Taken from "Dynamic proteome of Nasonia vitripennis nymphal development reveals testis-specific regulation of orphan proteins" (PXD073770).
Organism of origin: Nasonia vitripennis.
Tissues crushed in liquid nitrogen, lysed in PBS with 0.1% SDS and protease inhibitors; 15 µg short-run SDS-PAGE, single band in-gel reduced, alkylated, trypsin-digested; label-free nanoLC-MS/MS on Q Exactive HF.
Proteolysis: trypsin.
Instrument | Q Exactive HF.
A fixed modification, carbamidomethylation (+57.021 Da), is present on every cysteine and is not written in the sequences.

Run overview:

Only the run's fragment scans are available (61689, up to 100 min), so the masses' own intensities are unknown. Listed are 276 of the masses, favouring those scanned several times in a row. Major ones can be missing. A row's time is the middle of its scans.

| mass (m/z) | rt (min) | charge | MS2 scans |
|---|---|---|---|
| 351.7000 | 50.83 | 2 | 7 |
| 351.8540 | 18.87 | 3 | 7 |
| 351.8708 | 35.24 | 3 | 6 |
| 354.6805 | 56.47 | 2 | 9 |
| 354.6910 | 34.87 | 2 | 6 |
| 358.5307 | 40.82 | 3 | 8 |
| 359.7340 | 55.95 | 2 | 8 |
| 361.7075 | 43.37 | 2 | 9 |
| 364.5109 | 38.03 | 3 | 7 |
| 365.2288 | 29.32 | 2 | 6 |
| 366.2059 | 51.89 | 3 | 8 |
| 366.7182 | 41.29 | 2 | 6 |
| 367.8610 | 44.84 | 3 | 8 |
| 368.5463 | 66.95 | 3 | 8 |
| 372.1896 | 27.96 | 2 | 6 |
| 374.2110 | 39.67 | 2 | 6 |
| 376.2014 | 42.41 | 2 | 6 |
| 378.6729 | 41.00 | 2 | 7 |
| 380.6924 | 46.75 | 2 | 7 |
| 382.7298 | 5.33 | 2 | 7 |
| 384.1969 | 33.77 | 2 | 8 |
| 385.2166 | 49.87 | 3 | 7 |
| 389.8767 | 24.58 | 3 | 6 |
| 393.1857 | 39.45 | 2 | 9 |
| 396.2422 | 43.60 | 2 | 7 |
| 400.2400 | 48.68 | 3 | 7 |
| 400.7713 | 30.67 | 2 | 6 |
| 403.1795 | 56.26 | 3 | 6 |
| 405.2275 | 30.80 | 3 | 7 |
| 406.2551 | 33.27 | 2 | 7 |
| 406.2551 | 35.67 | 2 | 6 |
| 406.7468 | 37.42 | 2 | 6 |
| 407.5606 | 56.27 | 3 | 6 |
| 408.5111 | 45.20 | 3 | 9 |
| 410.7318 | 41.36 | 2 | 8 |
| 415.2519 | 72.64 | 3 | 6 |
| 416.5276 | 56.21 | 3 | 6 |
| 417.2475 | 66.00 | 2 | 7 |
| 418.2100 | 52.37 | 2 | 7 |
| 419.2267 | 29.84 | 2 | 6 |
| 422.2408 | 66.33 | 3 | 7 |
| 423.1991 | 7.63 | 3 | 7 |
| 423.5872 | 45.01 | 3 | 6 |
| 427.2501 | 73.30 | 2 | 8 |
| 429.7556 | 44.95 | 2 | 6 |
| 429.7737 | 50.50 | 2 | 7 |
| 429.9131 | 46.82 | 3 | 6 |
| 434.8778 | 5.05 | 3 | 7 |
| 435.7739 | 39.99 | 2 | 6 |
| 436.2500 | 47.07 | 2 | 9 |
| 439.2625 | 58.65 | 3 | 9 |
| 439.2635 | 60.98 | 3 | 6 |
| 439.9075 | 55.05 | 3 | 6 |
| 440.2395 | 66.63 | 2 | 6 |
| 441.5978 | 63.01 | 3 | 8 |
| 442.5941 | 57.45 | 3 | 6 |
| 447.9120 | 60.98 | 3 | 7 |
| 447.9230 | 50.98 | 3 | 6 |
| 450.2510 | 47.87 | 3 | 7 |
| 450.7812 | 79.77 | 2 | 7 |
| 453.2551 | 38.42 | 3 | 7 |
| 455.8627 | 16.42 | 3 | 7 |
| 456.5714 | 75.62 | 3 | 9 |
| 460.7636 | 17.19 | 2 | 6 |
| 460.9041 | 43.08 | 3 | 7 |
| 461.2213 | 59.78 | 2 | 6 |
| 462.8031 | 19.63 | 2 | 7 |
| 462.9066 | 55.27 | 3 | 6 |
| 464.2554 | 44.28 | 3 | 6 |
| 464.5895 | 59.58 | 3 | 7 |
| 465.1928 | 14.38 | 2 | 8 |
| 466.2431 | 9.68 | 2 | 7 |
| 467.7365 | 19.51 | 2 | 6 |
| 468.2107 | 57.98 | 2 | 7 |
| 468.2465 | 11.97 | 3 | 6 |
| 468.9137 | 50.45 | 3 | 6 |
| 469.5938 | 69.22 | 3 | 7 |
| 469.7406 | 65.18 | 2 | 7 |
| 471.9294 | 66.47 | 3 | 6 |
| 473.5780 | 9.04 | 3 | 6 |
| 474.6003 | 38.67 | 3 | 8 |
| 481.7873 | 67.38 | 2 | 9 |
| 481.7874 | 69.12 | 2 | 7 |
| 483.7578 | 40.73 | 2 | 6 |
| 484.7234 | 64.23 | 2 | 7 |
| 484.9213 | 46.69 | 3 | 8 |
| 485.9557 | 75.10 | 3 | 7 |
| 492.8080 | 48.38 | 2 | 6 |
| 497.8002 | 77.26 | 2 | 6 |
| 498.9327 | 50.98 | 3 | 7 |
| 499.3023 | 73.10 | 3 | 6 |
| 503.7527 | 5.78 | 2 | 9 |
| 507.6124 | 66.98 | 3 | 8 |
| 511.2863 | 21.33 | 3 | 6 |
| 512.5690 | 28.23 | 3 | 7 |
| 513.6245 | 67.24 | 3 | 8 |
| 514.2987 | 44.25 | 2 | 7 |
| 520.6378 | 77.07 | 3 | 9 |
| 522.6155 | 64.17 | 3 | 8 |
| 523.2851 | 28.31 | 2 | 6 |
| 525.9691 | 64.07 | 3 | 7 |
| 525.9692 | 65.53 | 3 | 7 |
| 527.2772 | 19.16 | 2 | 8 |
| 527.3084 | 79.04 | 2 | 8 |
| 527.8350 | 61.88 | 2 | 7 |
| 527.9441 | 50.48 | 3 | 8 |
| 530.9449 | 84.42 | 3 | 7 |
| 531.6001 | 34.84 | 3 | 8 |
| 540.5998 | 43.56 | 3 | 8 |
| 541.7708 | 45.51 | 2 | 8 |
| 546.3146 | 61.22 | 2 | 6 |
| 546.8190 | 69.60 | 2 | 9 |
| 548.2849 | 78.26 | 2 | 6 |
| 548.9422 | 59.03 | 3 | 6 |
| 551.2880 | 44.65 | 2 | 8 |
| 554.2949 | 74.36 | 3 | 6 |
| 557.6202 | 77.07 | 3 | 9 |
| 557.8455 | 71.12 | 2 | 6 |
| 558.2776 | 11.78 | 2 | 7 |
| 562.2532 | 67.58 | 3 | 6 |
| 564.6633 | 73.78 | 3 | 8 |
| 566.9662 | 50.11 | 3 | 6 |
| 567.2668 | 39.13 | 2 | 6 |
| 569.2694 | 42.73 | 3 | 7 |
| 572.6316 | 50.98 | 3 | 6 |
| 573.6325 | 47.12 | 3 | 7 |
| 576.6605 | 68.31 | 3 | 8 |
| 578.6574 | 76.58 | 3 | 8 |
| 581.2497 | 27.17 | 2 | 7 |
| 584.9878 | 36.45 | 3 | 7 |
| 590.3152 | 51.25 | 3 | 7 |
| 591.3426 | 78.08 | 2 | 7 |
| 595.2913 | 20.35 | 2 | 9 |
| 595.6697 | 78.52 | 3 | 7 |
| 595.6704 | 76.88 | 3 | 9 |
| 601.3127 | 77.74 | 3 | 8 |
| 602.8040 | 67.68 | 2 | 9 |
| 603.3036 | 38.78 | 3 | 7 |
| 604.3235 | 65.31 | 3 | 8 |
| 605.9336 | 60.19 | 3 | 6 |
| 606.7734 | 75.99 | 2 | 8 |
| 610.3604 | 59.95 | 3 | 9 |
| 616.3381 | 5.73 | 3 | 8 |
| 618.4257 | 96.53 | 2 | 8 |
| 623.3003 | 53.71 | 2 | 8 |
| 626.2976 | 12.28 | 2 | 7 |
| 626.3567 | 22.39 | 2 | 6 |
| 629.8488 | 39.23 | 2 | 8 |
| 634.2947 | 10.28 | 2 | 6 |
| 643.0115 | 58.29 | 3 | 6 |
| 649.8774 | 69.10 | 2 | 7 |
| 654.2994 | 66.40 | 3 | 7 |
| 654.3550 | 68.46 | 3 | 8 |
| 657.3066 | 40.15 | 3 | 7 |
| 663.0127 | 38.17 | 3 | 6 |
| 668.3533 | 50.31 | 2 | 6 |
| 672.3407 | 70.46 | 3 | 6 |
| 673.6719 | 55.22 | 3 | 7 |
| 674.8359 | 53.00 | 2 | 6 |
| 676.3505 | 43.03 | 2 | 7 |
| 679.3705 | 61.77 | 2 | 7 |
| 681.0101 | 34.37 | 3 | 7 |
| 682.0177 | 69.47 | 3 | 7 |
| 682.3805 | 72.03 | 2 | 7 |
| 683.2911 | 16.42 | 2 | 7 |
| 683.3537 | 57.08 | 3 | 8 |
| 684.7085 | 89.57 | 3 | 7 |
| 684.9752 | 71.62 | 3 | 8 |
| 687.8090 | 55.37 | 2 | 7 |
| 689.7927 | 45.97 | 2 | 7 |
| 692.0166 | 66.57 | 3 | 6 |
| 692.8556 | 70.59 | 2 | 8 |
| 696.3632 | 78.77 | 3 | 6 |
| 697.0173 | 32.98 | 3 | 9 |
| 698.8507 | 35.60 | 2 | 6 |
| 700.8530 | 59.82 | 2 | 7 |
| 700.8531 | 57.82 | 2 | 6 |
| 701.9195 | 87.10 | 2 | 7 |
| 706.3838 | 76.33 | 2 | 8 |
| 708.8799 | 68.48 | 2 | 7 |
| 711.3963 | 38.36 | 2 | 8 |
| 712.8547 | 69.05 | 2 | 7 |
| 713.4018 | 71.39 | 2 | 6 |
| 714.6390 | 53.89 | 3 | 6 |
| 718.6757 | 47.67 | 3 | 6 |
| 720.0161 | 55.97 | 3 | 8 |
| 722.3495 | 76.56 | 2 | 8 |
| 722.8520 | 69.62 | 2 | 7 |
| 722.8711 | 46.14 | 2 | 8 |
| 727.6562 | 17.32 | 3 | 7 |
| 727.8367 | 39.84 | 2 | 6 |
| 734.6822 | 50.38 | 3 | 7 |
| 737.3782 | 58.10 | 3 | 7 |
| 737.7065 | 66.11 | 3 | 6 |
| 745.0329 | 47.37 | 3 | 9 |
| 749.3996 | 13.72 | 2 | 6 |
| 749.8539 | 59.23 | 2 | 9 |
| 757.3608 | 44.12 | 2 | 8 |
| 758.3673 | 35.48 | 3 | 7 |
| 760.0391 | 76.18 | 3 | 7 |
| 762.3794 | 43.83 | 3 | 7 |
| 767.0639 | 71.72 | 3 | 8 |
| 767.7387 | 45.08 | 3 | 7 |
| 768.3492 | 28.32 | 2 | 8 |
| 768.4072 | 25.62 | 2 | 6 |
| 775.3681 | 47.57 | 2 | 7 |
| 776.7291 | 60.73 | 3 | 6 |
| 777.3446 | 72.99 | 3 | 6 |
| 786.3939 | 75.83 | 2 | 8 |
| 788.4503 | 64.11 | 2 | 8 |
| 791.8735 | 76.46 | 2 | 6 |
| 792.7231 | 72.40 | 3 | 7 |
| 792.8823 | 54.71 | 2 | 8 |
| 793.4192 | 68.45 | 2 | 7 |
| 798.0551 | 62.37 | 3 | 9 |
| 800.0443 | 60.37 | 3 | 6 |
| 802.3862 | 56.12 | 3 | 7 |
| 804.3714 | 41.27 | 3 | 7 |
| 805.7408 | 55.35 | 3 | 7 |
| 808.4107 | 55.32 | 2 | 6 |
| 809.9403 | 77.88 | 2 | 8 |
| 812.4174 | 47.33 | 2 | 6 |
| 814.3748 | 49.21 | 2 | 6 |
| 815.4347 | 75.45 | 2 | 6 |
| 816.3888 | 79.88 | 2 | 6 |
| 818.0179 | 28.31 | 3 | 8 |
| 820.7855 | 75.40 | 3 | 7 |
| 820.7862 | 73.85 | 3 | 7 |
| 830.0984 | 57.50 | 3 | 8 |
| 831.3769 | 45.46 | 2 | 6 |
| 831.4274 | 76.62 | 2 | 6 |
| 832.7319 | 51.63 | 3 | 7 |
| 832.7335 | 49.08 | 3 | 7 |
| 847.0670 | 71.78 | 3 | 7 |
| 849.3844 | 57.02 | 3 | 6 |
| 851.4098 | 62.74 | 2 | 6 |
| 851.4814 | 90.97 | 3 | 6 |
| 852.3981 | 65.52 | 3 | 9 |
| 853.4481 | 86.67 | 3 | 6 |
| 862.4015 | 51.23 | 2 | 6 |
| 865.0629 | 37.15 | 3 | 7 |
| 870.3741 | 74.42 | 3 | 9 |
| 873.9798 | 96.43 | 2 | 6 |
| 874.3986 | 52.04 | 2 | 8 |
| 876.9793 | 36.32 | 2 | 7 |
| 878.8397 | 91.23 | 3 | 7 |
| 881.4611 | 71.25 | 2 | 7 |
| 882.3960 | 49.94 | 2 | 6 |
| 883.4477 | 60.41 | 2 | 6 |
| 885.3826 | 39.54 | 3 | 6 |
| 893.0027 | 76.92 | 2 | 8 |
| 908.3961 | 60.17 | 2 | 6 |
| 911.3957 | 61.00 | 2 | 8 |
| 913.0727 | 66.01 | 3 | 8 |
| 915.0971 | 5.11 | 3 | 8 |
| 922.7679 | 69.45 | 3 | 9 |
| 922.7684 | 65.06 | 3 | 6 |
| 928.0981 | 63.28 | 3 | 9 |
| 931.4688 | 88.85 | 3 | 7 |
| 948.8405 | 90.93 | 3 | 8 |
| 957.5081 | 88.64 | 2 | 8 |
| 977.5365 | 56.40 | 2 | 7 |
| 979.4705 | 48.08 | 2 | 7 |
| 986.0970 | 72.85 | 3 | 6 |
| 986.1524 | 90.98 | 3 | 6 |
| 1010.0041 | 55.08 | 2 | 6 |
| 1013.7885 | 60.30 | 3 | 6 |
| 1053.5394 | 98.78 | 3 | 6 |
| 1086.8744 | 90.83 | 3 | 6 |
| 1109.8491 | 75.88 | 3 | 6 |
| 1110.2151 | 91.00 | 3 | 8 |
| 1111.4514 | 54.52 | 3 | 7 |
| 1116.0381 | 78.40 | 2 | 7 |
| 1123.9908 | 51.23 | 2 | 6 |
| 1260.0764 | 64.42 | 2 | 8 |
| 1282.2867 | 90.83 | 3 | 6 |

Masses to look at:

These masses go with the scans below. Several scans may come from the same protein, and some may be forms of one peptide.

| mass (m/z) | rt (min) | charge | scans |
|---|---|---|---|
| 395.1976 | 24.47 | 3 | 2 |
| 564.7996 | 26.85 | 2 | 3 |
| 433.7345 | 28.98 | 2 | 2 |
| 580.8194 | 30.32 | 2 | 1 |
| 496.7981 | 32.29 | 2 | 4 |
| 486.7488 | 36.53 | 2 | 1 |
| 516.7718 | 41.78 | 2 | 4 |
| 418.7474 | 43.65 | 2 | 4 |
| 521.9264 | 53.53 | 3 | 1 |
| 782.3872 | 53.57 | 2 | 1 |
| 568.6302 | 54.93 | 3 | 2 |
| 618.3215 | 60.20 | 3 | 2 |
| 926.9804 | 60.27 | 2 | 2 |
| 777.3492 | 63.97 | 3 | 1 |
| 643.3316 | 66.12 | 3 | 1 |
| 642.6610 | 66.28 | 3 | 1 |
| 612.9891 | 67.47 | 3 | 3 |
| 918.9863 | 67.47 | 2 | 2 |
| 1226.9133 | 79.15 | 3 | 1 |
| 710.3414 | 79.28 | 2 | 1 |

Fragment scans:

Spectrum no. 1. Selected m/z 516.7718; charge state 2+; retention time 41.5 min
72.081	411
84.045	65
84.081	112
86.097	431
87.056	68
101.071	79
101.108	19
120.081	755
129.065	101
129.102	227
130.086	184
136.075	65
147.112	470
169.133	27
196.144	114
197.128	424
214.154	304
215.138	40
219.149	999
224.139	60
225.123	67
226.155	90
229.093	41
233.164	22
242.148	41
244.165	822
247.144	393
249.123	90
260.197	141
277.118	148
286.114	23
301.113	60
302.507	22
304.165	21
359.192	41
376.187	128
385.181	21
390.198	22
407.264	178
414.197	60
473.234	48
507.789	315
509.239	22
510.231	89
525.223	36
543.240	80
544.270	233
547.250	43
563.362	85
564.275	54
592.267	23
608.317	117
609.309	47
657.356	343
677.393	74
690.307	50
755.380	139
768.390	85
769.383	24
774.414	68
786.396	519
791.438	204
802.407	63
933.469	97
What it could be:
1) VFELANDPK	99%
Fragment assignments: 147.112 y1+; 244.165 y2+; 359.192 y3+; 473.234 y4+; 544.270 y5+; 657.356 y6+; 786.396 y7+; 933.469 y8+; 247.144 b2+; 376.187 b3+; 129.102 y1-H2O+; 130.086 y1-NH3+; 226.155 y2-H2O+; 768.390 y7-H2O+; 219.149 a2+; 249.123 internal-FE-CO; 277.118 internal-FE; 301.113 internal-AND; 390.198 internal-FEL; 414.197 internal-LAND; 72.081 immonium V; 84.045 immonium E-H2O; 84.081 immonium K-NH3; 86.097 immonium L/I; 87.056 immonium N; 101.108 immonium K; 120.081 immonium F

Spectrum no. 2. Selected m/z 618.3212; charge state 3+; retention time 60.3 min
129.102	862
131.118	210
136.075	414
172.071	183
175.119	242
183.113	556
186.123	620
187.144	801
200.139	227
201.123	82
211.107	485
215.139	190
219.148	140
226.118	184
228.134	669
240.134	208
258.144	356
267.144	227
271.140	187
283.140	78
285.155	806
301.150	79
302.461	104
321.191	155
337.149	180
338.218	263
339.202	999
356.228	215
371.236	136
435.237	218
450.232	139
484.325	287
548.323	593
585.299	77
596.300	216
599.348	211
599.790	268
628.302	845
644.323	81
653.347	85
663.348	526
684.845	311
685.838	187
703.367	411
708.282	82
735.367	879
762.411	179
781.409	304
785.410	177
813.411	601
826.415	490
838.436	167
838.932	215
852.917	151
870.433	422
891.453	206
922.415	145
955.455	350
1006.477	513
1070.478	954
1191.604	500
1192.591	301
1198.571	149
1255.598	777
What it could be:
1) LNGVTIGKDEYDIM(+15.99)LR	99%
Fragment assignments: 175.119 y1+; 435.237 y3+; 548.323 y4+; 663.348 y5+; 826.415 y6+; 955.455 y7+; 1070.478 y8+; 1198.571 y9+; 599.790 y9++; 1255.598 y10+; 628.302 y10++; 684.845 y11++; 735.367 y12++; 813.411 y14++; 870.433 y15++; 228.134 b2+; 285.155 b3+; 484.325 y4-CH4SO+; 599.348 y5-CH4SO+; 762.411 y6-CH4SO+; 891.453 y7-CH4SO+; 1006.477 y8-CH4SO+; 1191.604 y10-CH4SO+; 596.300 y10-CH4SO++; 703.367 y12-CH4SO++; 781.409 y14-CH4SO++; 838.436 y15-CH4SO++; 211.107 b2-NH3+; 267.144 b3-H2O+; 200.139 a2+; 172.071 internal-NG; 183.113 internal-VT-H2O; 186.123 internal-GK; 187.144 internal-TI-CO; 201.123 internal-VT; 215.139 internal-TI; 240.134 internal-GVT-H2O; 258.144 internal-GVT; 271.140 internal-NGV; 301.150 internal-GKD; 136.075 immonium Y; 838.932 y15-CH4SO++ M+1

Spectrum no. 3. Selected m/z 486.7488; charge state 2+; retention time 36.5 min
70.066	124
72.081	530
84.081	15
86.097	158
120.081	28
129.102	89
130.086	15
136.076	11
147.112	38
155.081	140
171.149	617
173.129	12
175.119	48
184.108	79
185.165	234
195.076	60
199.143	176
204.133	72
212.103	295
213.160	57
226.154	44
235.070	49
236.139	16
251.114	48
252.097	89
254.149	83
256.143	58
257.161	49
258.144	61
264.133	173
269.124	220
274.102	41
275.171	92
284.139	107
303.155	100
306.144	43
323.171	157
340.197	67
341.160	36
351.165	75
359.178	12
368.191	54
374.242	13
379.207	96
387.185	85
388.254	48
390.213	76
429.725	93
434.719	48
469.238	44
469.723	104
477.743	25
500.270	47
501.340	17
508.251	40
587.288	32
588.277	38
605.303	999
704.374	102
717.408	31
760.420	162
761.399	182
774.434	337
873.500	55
What it could be:
1) NPGVPEGFR	99%
Fragment assignments: 175.119 y1+; 379.207 y3+; 508.251 y4+; 605.303 y5+; 303.155 y5++; 704.374 y6+; 761.399 y7+; 429.725 y8++; 212.103 b2+; 269.124 b3+; 368.191 b4+; 587.288 y5-H2O+; 588.277 y5-NH3+; 195.076 b2-NH3+; 251.114 b3-H2O+; 252.097 b3-NH3+; 351.165 b4-NH3+; 184.108 a2+; 340.197 a4+; 477.743 precursor-H2O++; 155.081 internal-PG; 254.149 internal-PGV; 70.066 immonium P; 72.081 immonium V; 120.081 immonium F
Probable co-eluting peptide: VVGSELIQK (2+), giving 147.112 y1+; 199.143 b2+; 275.171 y2+; 388.254 y3+; 501.340 y4+; 717.408 y6+; 774.434 y7+; 873.500 y8+

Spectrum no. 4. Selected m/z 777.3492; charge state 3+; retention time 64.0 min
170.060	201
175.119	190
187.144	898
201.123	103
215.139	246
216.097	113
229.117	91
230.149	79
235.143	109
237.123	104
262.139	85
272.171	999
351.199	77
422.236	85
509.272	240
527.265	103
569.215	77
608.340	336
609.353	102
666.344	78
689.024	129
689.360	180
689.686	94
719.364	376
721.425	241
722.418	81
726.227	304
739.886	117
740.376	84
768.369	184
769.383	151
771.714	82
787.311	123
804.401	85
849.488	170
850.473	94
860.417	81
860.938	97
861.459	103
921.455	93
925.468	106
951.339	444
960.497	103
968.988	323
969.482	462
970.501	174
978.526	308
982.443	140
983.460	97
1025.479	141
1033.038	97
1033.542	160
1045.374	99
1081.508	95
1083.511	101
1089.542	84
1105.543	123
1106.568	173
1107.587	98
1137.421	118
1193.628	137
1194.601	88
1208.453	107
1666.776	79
What it could be:
1) DDENHDPQWSQEQIVSAGFK	99%
Fragment assignments: 351.199 y3+; 422.236 y4+; 509.272 y5+; 608.340 y6+; 721.425 y7+; 849.488 y8+; 978.526 y9+; 1106.568 y10+; 1193.628 y11+; 860.417 y15++; 726.227 b6+; 951.339 b8+; 1137.421 b9+; 569.215 b9++; 960.497 y9-H2O+; 1089.542 y10-NH3+; 216.097 internal-SAG

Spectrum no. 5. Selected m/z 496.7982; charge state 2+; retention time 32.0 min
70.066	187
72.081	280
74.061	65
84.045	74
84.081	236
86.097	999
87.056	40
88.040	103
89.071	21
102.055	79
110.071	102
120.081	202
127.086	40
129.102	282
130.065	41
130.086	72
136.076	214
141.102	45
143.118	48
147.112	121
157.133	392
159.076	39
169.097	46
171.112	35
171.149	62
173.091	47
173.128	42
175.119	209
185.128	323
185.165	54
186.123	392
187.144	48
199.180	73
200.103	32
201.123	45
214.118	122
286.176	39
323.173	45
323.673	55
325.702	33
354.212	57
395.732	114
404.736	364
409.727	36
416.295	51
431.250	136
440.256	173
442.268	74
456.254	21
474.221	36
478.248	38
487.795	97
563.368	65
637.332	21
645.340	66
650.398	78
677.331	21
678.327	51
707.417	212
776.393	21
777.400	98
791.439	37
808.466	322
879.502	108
What it could be:
1) LATGSFLKR	99%
Fragment assignments: 175.119 y1+; 416.295 y3+; 563.368 y4+; 650.398 y5+; 325.702 y5++; 707.417 y6+; 354.212 y6++; 808.466 y7+; 404.736 y7++; 879.502 y8+; 440.256 y8++; 185.128 b2+; 286.176 b3+; 791.439 y7-NH3+; 395.732 y7-H2O++; 431.250 y8-H2O++; 157.133 a2+; 487.795 precursor-H2O++; 159.076 internal-TG; 173.091 internal-AT; 74.061 immonium T; 84.081 immonium K-NH3; 86.097 immonium L/I; 120.081 immonium F

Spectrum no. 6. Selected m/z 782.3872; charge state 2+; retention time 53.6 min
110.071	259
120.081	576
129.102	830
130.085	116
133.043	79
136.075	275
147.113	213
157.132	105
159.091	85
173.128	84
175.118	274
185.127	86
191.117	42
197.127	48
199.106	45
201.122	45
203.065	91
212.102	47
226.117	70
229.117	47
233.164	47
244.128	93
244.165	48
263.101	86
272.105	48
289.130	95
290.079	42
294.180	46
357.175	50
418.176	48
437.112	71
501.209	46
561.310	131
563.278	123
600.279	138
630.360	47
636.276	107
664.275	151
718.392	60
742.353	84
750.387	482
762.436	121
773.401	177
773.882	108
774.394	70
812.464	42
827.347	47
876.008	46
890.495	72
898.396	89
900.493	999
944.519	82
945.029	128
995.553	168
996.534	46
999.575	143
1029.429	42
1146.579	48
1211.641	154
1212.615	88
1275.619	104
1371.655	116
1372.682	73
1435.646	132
What it could be:
1) KCEM(+15.99)VPIEWVTR	99%
Fragment assignments: 175.118 y1+; 561.310 y4+; 900.493 y7+; 999.575 y8+; 1146.579 y9+; 1275.619 y10+; 1435.646 y11+; 289.130 b2+; 418.176 b3+; 664.275 b5+; 1211.641 y10-CH4SO+; 272.105 b2-NH3+; 501.209 b4-CH4SO+; 600.279 b5-CH4SO+; 636.276 b10-NH3++; 1371.655 b11-H2O+; 750.387 precursor-CH4SO++; 773.882 precursor-NH3++; 437.112 internal-CEM(+15.99); 133.043 immonium C(cam); 159.091 immonium W

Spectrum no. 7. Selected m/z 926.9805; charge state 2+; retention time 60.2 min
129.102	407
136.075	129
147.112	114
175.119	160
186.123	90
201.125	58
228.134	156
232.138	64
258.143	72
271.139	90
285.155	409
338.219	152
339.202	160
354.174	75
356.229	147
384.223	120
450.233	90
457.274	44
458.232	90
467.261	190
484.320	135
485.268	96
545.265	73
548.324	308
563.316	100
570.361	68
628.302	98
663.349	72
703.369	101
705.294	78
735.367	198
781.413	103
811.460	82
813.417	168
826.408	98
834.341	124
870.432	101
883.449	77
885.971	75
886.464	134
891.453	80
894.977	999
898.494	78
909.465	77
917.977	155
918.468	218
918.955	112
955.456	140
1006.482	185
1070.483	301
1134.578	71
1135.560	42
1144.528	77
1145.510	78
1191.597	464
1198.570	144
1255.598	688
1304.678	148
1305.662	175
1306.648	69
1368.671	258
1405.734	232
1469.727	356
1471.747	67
Same neutral mass as scan 2, at another charge and at about the same time. Recurring here: that scan's y7+, y8+, y9+, y10+, y10++, y12++, y14++ and y15++.
What it could be:
1) LNGVTIGKDEYDIM(+15.99)LR	99%
Fragment assignments: 175.119 y1+; 548.324 y4+; 663.349 y5+; 826.408 y6+; 955.456 y7+; 1070.483 y8+; 1198.570 y9+; 1255.598 y10+; 628.302 y10++; 1368.671 y11+; 1469.727 y12+; 735.367 y12++; 813.417 y14++; 870.432 y15++; 228.134 b2+; 285.155 b3+; 384.223 b4+; 485.268 b5+; 898.494 b9+; 484.320 y4-CH4SO+; 891.453 y7-CH4SO+; 1006.482 y8-CH4SO+; 1134.578 y9-CH4SO+; 1191.597 y10-CH4SO+; 1304.678 y11-CH4SO+; 1405.734 y12-CH4SO+; 703.369 y12-CH4SO++; 781.413 y14-CH4SO++; 467.261 b5-H2O+; 356.229 a4+; 457.274 a5+; 894.977 precursor-CH4SO++; 917.977 precursor-H2O++; 918.468 precursor-NH3++; 186.123 internal-GK; 201.125 internal-VT; 258.143 internal-GVT; 271.139 internal-NGV; 136.075 immonium Y

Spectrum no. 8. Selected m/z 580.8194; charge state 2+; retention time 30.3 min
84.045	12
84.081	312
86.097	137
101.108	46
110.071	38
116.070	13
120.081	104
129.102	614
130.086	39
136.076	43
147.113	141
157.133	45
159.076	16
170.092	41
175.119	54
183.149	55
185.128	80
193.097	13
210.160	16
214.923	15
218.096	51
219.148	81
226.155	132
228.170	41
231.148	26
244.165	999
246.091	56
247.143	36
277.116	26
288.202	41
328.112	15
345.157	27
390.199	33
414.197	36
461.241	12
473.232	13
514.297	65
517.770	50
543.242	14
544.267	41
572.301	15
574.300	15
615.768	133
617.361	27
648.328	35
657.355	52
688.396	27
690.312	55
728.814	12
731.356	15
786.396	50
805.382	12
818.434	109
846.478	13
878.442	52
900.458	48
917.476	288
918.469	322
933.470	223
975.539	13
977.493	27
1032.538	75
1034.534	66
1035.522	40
Compared with scan 1, this peptide measures about 128.10 Da heavier. The peaks in common include scan 1's y1+, y2+, y4+, y5+, y6+, y7+ and y8+.
What it could be:
1) KVFELANDPK	99%
Fragment assignments: 147.113 y1+; 244.165 y2+; 473.232 y4+; 544.267 y5+; 657.355 y6+; 786.396 y7+; 933.470 y8+; 1032.538 y9+; 228.170 b2+; 617.361 b5+; 688.396 b6+; 917.476 b8+; 129.102 y1-H2O+; 130.086 y1-NH3+; 226.155 y2-H2O+; 210.160 b2-H2O+; 900.458 b8-NH3+; 101.108 a1+; 572.301 precursor-NH3++; 157.133 internal-LA-CO; 185.128 internal-LA; 219.148 internal-VF-CO; 247.143 internal-VF; 277.116 internal-FE; 390.199 internal-FEL; 414.197 internal-LAND; 461.241 internal-FELA; 84.045 immonium E-H2O; 84.081 immonium K-NH3; 86.097 immonium L/I; 120.081 immonium F

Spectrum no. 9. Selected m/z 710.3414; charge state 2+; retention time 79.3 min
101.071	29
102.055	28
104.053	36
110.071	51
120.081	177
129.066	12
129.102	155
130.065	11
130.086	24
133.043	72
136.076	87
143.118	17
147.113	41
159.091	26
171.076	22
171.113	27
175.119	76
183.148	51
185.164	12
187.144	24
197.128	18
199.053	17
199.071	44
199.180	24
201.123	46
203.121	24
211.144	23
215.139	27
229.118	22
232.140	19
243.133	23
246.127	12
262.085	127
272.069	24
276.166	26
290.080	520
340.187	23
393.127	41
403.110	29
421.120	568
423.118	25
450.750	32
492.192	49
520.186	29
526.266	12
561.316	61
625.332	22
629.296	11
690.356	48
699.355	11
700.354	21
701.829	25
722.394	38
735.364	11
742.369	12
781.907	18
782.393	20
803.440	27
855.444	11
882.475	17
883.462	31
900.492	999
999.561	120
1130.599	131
Compared with scan 6, this peptide measures about 144.09 Da lighter. Recurring here: scan 6's y1+, y4+, y7+ and y8+. Shifted by that mass: that scan's b5+ to 520.186 (b4+ here).
What it could be:
1) CEMVPIEWVTR	99%
Fragment assignments: 175.119 y1+; 276.166 y2+; 561.316 y4+; 690.356 y5+; 803.440 y6+; 900.492 y7+; 450.750 y7++; 999.561 y8+; 1130.599 y9+; 290.080 b2+; 421.120 b3+; 520.186 b4+; 882.475 y7-H2O+; 883.462 y7-NH3+; 272.069 b2-H2O+; 403.110 b3-H2O+; 133.043 a1+; 262.085 a2+; 393.127 a3+; 492.192 a4+; 701.829 precursor-NH3++; 183.148 internal-PI-CO; 197.128 internal-VP; 201.123 internal-VT; 211.144 internal-PI; 215.139 internal-IE-CO; 243.133 internal-IE; 340.187 internal-PIE; 526.266 internal-PIEW; 625.332 internal-PIEWV; 102.055 immonium E; 104.053 immonium M; 159.091 immonium W

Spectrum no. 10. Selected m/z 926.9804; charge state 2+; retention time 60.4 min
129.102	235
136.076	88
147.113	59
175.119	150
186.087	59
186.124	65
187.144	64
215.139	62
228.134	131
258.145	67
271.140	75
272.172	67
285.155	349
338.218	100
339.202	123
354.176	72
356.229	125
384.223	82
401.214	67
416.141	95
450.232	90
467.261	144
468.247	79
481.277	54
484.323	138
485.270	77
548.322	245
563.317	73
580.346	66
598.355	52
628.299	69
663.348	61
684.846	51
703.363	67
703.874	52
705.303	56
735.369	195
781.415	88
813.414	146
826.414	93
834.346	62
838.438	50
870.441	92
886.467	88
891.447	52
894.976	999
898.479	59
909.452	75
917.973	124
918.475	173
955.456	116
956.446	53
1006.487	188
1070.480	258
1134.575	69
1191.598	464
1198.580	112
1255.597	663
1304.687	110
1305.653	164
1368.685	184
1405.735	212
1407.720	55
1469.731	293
The same precursor as scan 7 and at about the same time. Shared peaks include that scan's y9+, y10+, y10++, y11+, y12+, y12++, y14++ and y15++.
What it could be:
1) LNGVTIGKDEYDIM(+15.99)LR	99%
Fragment assignments: 175.119 y1+; 548.322 y4+; 663.348 y5+; 826.414 y6+; 955.456 y7+; 1070.480 y8+; 1198.580 y9+; 1255.597 y10+; 628.299 y10++; 1368.685 y11+; 684.846 y11++; 1469.731 y12+; 735.369 y12++; 813.414 y14++; 870.441 y15++; 228.134 b2+; 285.155 b3+; 384.223 b4+; 485.270 b5+; 598.355 b6+; 484.323 y4-CH4SO+; 1006.487 y8-CH4SO+; 1134.575 y9-CH4SO+; 1191.598 y10-CH4SO+; 1304.687 y11-CH4SO+; 1405.735 y12-CH4SO+; 781.415 y14-CH4SO++; 838.438 y15-CH4SO++; 467.261 b5-H2O+; 468.247 b5-NH3+; 580.346 b6-H2O+; 356.229 a4+; 894.976 precursor-CH4SO++; 917.973 precursor-H2O++; 186.124 internal-GK; 187.144 internal-TI-CO; 215.139 internal-TI; 258.145 internal-GVT; 271.140 internal-NGV; 136.076 immonium Y; 918.475 precursor-H2O++ M+1

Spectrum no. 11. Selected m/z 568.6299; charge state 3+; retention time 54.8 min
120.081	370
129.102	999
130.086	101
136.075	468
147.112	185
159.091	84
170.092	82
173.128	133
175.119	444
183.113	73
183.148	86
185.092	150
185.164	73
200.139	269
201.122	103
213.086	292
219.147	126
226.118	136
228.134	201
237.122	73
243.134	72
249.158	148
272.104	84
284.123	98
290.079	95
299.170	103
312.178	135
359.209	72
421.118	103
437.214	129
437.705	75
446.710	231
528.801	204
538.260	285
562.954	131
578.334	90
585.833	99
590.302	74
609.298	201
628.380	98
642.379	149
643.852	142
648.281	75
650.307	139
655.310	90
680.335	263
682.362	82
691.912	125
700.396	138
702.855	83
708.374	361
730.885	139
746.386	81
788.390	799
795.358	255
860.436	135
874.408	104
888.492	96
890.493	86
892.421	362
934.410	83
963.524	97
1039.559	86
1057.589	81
What it could be:
1) KCEMVPIEWVTRR	99%
Fragment assignments: 175.119 y1+; 359.209 y5++; 528.801 y8++; 578.334 y9++; 643.852 y10++; 708.374 y11++; 788.390 y12++; 648.281 b5+; 1039.559 y8-NH3+; 272.104 b2-NH3+; 562.954 precursor-NH3+++; 421.118 internal-CEM; 159.091 immonium W

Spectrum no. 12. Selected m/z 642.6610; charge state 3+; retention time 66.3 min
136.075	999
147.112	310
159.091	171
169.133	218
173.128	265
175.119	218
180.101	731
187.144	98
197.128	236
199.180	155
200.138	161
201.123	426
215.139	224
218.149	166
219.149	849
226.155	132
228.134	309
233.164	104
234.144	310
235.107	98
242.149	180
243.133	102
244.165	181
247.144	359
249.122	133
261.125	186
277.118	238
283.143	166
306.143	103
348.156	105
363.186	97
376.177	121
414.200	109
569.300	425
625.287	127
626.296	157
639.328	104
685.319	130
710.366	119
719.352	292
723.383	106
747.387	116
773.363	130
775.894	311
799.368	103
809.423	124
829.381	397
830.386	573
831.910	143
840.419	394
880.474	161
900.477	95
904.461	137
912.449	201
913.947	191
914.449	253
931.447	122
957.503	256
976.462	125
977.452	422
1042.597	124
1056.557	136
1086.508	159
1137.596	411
Against scan 1, this peptide measures about 893.43 Da heavier. Recurring here: that scan's b2+ and y1+. Shifted by that mass: scan 1's y2+ to 1137.596 (y9+ here).
What it could be:
1) VFELANDPKLCYLESK	99%
Fragment assignments: 147.112 y1+; 234.144 y2+; 363.186 y3+; 639.328 y5+; 799.368 y6+; 912.449 y7+; 1137.596 y9+; 569.300 y9++; 719.352 y12++; 775.894 y13++; 840.419 y14++; 913.947 y15++; 247.144 b2+; 831.910 y14-NH3++; 219.149 a2+; 414.200 internal-LAND; 136.075 immonium Y; 914.449 y15++ M+1

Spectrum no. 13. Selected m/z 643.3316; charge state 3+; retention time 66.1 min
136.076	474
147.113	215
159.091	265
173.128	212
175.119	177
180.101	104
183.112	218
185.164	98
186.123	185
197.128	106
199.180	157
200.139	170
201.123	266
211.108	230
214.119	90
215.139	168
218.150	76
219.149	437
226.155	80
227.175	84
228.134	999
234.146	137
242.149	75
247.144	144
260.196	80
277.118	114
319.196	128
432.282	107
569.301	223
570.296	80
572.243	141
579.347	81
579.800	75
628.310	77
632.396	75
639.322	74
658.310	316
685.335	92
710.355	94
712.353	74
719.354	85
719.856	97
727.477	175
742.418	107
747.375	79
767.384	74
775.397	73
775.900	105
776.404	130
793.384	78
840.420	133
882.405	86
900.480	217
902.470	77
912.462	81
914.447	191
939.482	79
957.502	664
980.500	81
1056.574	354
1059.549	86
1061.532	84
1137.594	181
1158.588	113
What it could be:
1) VFELANDPKLCYLESK selected as M+2	99%
Fragment assignments: 147.113 y1+; 234.146 y2+; 1137.594 y9+; 569.301 y9++; 719.354 y12++; 775.900 y13++; 840.420 y14++; 247.144 b2+; 710.355 y12-H2O++; 767.384 y13-NH3++; 219.149 a2+; 136.076 immonium Y; 719.856 y12++ M+1; 776.404 y13++ M+1

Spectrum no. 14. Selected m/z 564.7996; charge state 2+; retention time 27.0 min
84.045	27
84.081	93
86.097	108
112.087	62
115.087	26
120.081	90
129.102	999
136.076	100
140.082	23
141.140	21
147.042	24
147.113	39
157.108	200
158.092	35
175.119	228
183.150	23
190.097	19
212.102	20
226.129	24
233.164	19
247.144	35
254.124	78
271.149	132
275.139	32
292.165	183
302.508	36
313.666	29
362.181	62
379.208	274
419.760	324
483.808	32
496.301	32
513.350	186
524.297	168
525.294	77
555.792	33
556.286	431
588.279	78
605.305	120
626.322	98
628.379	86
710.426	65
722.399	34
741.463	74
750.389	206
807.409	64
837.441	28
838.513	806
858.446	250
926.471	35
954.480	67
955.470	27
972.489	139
Against scan 3, this peptide measures about 156.10 Da heavier. The peaks in common include scan 3's y1+, y3+ and y5+. Shifted by that mass: scan 3's b4+ to 524.297 (b5+ here).
What it could be:
1) RNPGVPEGFR	99%
Fragment assignments: 175.119 y1+; 379.208 y3+; 605.305 y5+; 858.446 y8+; 972.489 y9+; 271.149 b2+; 524.297 b5+; 750.389 b7+; 807.409 b8+; 954.480 b9+; 157.108 y1-H2O+; 158.092 y1-NH3+; 362.181 y3-NH3+; 588.279 y5-NH3+; 955.470 y9-NH3+; 254.124 b2-NH3+; 496.301 a5+; 722.399 a7+; 555.792 precursor-H2O++; 556.286 precursor-NH3++; 84.045 immonium E-H2O; 112.087 immonium R-NH3; 120.081 immonium F

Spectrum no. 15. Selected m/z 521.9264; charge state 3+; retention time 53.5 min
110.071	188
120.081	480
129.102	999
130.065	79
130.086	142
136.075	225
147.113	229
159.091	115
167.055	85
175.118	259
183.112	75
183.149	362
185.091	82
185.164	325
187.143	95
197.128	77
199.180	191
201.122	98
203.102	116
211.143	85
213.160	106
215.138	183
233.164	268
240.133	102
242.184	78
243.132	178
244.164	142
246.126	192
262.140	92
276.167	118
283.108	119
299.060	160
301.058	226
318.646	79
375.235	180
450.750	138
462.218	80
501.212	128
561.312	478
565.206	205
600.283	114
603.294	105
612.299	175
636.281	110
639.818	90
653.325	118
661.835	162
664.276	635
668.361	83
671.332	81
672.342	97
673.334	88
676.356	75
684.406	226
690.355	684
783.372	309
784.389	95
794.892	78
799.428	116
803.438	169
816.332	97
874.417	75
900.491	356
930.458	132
Same neutral mass as scan 6, at another charge and at about the same time. Recurring here: scan 6's b5+, y1+, y4+ and y7+.
What it could be:
1) KCEM(+15.99)VPIEWVTR	99%
Fragment assignments: 175.118 y1+; 276.167 y2+; 375.235 y3+; 561.312 y4+; 690.355 y5+; 803.438 y6+; 900.491 y7+; 450.750 y7++; 565.206 b4+; 283.108 b4++; 664.276 b5+; 874.417 b7+; 672.342 y5-H2O+; 673.334 y5-NH3+; 501.212 b4-CH4SO+; 600.283 b5-CH4SO+; 636.281 a5+; 159.091 immonium W

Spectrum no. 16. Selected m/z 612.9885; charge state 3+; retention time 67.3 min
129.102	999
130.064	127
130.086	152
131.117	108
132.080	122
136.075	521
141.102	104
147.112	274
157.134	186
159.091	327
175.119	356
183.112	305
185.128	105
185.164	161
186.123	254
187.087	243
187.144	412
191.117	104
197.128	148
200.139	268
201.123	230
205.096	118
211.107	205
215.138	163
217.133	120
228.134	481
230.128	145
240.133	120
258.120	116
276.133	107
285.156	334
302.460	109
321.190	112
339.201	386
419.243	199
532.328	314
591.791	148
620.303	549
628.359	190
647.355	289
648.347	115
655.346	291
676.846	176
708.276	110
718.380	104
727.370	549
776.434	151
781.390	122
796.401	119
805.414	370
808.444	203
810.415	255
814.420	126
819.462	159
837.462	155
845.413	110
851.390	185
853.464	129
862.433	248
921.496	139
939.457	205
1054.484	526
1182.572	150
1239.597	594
Relative to scan 2, the neutral mass is about 16.00 Da lighter. The peaks in common include that scan's b2+, b3+ and y1+. Shifted by that mass: scan 2's y3+ to 419.243, y4+ to 532.328, y5+ to 647.355, y6+ to 810.415, y7+ to 939.457.
What it could be:
1) LNGVTIGKDEYDIMLR	99%
Fragment assignments: 175.119 y1+; 419.243 y3+; 532.328 y4+; 647.355 y5+; 810.415 y6+; 939.457 y7+; 1054.484 y8+; 1182.572 y9+; 591.791 y9++; 1239.597 y10+; 620.303 y10++; 676.846 y11++; 727.370 y12++; 805.414 y14++; 862.433 y15++; 228.134 b2+; 285.156 b3+; 796.401 y14-H2O++; 211.107 b2-NH3+; 200.139 a2+; 183.112 internal-VT-H2O; 186.123 internal-GK; 187.144 internal-TI-CO; 197.128 internal-TI-H2O; 201.123 internal-VT; 215.138 internal-TI; 136.075 immonium Y

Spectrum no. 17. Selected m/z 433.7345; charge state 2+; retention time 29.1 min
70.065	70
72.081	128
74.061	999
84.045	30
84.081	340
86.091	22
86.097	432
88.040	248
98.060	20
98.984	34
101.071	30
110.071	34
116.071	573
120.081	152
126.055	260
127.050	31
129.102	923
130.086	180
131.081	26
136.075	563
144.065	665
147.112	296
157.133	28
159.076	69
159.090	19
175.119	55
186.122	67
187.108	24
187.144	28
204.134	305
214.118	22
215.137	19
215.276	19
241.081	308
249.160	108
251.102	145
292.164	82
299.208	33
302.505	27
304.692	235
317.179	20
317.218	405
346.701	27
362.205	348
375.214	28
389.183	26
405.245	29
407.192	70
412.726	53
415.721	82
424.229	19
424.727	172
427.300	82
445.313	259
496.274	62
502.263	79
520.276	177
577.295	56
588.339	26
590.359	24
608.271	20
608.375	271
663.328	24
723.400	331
What it could be:
1) (+42.01)-TDYKLGK	95%
2) (+42.01)-TDYKIGK	5%
The I/L forms fit the peaks equally well.
Fragment assignments (top candidate): 147.112 y1+; 204.134 y2+; 317.218 y3+; 445.313 y4+; 608.375 y5+; 304.692 y5++; 723.400 y6+; 362.205 y6++; 144.065 b1+; 663.328 b5+; 129.102 y1-H2O+; 130.086 y1-NH3+; 186.122 y2-H2O+; 187.108 y2-NH3+; 299.208 y3-H2O+; 427.300 y4-H2O+; 241.081 b2-H2O+; 116.071 a1+; 424.727 precursor-H2O++; 292.164 internal-YK; 405.245 internal-YKL; 407.192 internal-DYK; 520.276 internal-DYKL; 74.061 immonium T; 84.081 immonium K-NH3; 86.097 immonium L/I; 88.040 immonium D; 136.075 immonium Y

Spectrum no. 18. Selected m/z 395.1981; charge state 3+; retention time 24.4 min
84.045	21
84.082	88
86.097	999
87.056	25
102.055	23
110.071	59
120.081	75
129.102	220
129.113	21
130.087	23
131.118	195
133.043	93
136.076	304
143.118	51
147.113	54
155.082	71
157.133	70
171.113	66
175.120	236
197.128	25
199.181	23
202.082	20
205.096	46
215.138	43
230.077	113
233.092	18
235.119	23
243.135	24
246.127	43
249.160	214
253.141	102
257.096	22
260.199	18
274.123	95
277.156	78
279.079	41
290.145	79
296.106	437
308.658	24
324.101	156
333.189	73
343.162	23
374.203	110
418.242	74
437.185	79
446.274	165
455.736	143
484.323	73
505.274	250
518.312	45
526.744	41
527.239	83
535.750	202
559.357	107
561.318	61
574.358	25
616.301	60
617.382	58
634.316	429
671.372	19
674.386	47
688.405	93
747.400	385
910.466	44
What it could be:
1) LCYLESKDR	99%
Fragment assignments: 175.120 y1+; 290.145 y2+; 418.242 y3+; 505.274 y4+; 253.141 y4++; 634.316 y5+; 747.400 y6+; 374.203 y6++; 910.466 y7+; 455.736 y7++; 535.750 y8++; 274.123 b2+; 437.185 b3+; 616.301 y5-H2O+; 308.658 y5-H2O++; 526.744 y8-H2O++; 527.239 y8-NH3++; 246.127 a2+; 215.138 internal-LE-CO; 243.135 internal-LE; 249.160 internal-YL-CO; 277.156 internal-YL; 296.106 internal-CY-CO; 324.101 internal-CY; 84.045 immonium E-H2O; 84.082 immonium K-NH3; 86.097 immonium L/I; 102.055 immonium E; 129.113 immonium R; 133.043 immonium C(cam); 136.076 immonium Y

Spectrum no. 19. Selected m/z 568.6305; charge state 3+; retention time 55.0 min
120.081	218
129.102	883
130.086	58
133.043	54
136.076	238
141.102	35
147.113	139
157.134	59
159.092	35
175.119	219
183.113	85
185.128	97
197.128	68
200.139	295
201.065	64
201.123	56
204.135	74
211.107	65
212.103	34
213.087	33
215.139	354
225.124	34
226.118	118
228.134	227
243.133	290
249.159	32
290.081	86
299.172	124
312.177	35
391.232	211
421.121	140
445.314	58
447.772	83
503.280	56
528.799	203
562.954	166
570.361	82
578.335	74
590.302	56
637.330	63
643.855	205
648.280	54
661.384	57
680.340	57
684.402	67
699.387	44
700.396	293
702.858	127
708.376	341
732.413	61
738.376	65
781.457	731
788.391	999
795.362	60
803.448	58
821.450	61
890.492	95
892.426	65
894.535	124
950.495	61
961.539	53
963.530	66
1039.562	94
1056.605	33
The same precursor as scan 11 and at about the same time. Shared peaks include that scan's b5+, y1+, y8++, y9++, y10++, y11++ and y12++.
What it could be:
1) KCEMVPIEWVTRR	99%
Fragment assignments: 175.119 y1+; 528.799 y8++; 578.335 y9++; 643.855 y10++; 708.376 y11++; 788.391 y12++; 648.280 b5+; 1039.562 y8-NH3+; 562.954 precursor-NH3+++; 421.121 internal-CEM; 133.043 immonium C(cam); 159.092 immonium W
Probable co-eluting peptide: EILPNGPIGVK (2+), giving 147.113 y1+; 243.133 b2+; 570.361 y6+; 684.402 y7+; 781.457 y8+; 894.535 y9+

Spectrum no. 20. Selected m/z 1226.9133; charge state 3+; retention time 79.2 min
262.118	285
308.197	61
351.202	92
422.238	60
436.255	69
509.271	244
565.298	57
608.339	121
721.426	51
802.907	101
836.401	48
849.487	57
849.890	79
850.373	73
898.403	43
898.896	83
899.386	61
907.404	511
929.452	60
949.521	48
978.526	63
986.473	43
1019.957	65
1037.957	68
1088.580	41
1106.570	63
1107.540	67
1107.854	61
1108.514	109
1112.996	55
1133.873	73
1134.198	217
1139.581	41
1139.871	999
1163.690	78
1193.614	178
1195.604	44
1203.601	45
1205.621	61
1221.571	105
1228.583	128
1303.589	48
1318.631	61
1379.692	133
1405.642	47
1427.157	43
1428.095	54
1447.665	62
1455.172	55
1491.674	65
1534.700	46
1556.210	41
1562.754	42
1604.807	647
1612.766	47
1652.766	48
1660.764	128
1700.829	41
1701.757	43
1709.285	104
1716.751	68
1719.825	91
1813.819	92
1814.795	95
Compared with scan 4, the neutral mass is about 1348.69 Da heavier. The peaks in common include scan 4's y4+, y5+, y6+, y7+, y8+, y9+, y10+ and y11+.
What it could be:
1) FNPPLQETFFKDDENHDPQWSQEQIVSAGFK	99%
Fragment assignments: 351.202 y3+; 422.238 y4+; 509.271 y5+; 608.339 y6+; 721.426 y7+; 849.487 y8+; 978.526 y9+; 1106.570 y10+; 1193.614 y11+; 1379.692 y12+; 1604.807 y14+; 802.907 y14++; 1719.825 y15+; 1427.157 y24++; 1491.674 y25++; 1660.764 y28++; 1709.285 y29++; 1139.871 y29+++; 262.118 b2+; 1037.957 b17++; 1088.580 y10-H2O+; 308.197 internal-PPL; 436.255 internal-PPLQ; 565.298 internal-PPLQE

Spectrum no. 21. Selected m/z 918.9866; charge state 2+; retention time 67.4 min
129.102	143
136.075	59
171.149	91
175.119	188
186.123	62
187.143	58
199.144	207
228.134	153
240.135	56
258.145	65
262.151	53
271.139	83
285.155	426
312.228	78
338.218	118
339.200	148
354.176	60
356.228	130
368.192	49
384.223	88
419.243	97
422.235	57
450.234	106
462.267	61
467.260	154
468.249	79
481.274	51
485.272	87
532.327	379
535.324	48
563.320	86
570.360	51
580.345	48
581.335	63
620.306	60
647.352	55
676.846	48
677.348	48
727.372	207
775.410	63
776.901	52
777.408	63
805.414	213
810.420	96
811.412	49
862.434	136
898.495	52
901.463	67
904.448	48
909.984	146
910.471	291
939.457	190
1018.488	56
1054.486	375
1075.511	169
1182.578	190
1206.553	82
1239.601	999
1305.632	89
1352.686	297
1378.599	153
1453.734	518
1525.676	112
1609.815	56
Same neutral mass as scan 16, at another charge and at about the same time. Shared peaks include scan 16's y8+, y9+, y10+, y10++, y11++, y12++, y14++ and y15++.
What it could be:
1) LNGVTIGKDEYDIMLR	90%
Fragment assignments: 175.119 y1+; 419.243 y3+; 532.327 y4+; 647.352 y5+; 810.420 y6+; 939.457 y7+; 1054.486 y8+; 1182.578 y9+; 1239.601 y10+; 620.306 y10++; 1352.686 y11+; 676.846 y11++; 1453.734 y12+; 727.372 y12++; 776.901 y13++; 1609.815 y14+; 805.414 y14++; 862.434 y15++; 228.134 b2+; 285.155 b3+; 384.223 b4+; 485.272 b5+; 898.495 b9+; 1305.632 b12+; 467.260 b5-H2O+; 468.249 b5-NH3+; 580.345 b6-H2O+; 356.228 a4+; 910.471 precursor-NH3++; 186.123 internal-GK; 240.135 internal-GVT-H2O; 258.145 internal-GVT; 271.139 internal-NGV; 136.075 immonium Y; 677.348 y11++ M+1; 777.408 y13++ M+1

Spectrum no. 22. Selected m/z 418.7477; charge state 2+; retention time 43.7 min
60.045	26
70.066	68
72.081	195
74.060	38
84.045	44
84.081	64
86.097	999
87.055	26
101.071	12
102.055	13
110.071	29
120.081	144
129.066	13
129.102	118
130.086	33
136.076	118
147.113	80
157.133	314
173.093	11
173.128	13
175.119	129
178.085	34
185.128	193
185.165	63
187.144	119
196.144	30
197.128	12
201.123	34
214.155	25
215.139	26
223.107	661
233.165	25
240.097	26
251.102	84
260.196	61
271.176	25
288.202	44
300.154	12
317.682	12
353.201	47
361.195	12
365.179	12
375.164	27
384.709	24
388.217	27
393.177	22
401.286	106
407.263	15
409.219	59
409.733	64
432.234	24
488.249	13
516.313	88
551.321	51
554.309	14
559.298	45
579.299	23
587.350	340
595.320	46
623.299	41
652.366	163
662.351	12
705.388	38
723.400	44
Against scan 5, the neutral mass is about 156.10 Da lighter. Shared peaks include that scan's b2+. Moved by the same mass: scan 5's y3+ to 260.196 (y2+ here), y4+ to 407.263 (y3+ here), y6+ to 551.321 (y5+ here), y7+ to 652.366 (y6+ here), y8+ to 723.400 (y7+ here).
What it could be:
1) LATGSFLK	99%
Fragment assignments: 147.113 y1+; 260.196 y2+; 407.263 y3+; 551.321 y5+; 652.366 y6+; 723.400 y7+; 185.128 b2+; 129.102 y1-H2O+; 130.086 y1-NH3+; 317.682 y6-H2O++; 705.388 y7-H2O+; 353.201 y7-H2O++; 157.133 a2+; 173.093 internal-AT; 393.177 internal-TGSF; 60.045 immonium S; 74.060 immonium T; 84.081 immonium K-NH3; 86.097 immonium L/I; 120.081 immonium F

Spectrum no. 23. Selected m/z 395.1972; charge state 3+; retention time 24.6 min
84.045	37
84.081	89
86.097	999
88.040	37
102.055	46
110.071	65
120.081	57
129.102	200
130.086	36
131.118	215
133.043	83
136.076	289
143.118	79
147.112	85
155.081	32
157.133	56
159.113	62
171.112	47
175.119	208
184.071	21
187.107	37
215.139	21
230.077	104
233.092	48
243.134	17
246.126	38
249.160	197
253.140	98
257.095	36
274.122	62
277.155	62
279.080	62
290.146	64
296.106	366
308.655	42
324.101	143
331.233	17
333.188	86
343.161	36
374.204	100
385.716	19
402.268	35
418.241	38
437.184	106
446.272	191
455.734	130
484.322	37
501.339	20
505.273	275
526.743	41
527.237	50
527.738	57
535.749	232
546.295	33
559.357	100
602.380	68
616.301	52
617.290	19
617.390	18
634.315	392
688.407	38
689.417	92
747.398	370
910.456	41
The same precursor as scan 18 and at about the same time. Recurring here: that scan's y4+, y4++, y5+, y6+, y6++, y7+, y7++ and y8++.
What it could be:
1) LCYLESKDR	99%
Fragment assignments: 175.119 y1+; 290.146 y2+; 418.241 y3+; 505.273 y4+; 253.140 y4++; 634.315 y5+; 747.398 y6+; 374.204 y6++; 910.456 y7+; 455.734 y7++; 535.749 y8++; 274.122 b2+; 437.184 b3+; 616.301 y5-H2O+; 617.290 y5-NH3+; 308.655 y5-H2O++; 526.743 y8-H2O++; 527.237 y8-NH3++; 246.126 a2+; 215.139 internal-LE-CO; 243.134 internal-LE; 249.160 internal-YL-CO; 277.155 internal-YL; 296.106 internal-CY-CO; 324.101 internal-CY; 84.045 immonium E-H2O; 84.081 immonium K-NH3; 86.097 immonium L/I; 88.040 immonium D; 102.055 immonium E; 133.043 immonium C(cam); 136.076 immonium Y; 527.738 y8-NH3++ M+1

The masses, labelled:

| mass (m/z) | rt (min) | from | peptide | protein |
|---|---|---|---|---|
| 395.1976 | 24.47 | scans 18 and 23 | LCYLESKDR | PurE domain-containing protein (A0A7M7G957) |
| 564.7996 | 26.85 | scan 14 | RNPGVPEGFR | PurE domain-containing protein (A0A7M7G957) |
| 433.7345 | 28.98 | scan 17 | (+42.01)-TDYKLGK | PurE domain-containing protein (A0A7M7G957) |
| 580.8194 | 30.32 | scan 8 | KVFELANDPK | PurE domain-containing protein (A0A7M7G957) |
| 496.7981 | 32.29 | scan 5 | LATGSFLKR | PurE domain-containing protein (A0A7M7G957) |
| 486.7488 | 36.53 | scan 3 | NPGVPEGFR | PurE domain-containing protein (A0A7M7G957) |
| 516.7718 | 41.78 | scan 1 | VFELANDPK | PurE domain-containing protein (A0A7M7G957) |
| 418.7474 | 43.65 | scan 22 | LATGSFLK | PurE domain-containing protein (A0A7M7G957) |
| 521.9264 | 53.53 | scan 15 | KCEM(+15.99)VPIEWVTR | PurE domain-containing protein (A0A7M7G957) |
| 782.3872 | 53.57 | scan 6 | KCEM(+15.99)VPIEWVTR | PurE domain-containing protein (A0A7M7G957) |
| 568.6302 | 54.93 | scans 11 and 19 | KCEMVPIEWVTRR | PurE domain-containing protein (A0A7M7G957) |
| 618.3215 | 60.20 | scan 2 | LNGVTIGKDEYDIM(+15.99)LR | PurE domain-containing protein (A0A7M7G957) |
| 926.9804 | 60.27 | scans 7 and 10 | LNGVTIGKDEYDIM(+15.99)LR | PurE domain-containing protein (A0A7M7G957) |
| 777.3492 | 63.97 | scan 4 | DDENHDPQWSQEQIVSAGFK | PurE domain-containing protein (A0A7M7G957) |
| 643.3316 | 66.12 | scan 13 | VFELANDPKLCYLESK selected as M+2 | PurE domain-containing protein (A0A7M7G957) |
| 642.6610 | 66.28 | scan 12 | VFELANDPKLCYLESK | PurE domain-containing protein (A0A7M7G957) |
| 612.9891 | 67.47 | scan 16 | LNGVTIGKDEYDIMLR | PurE domain-containing protein (A0A7M7G957) |
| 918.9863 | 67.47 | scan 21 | LNGVTIGKDEYDIMLR | PurE domain-containing protein (A0A7M7G957) |
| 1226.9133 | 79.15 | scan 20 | FNPPLQETFFKDDENHDPQWSQEQIVSAGFK | PurE domain-containing protein (A0A7M7G957) |
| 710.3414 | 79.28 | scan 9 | CEMVPIEWVTR | PurE domain-containing protein (A0A7M7G957) |

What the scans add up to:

- Scans 1, 2, 3, 4, 5, 6, 7, 8, 9, 10, 11, 12, 13, 14, 15, 16, 17, 18, 19, 20, 21, 22 and 23: 15 peptides of PurE domain-containing protein (100122105, A0A7M7G957). These scans cover residues 2-8, 17-35 and 87-164 of its 421 residues.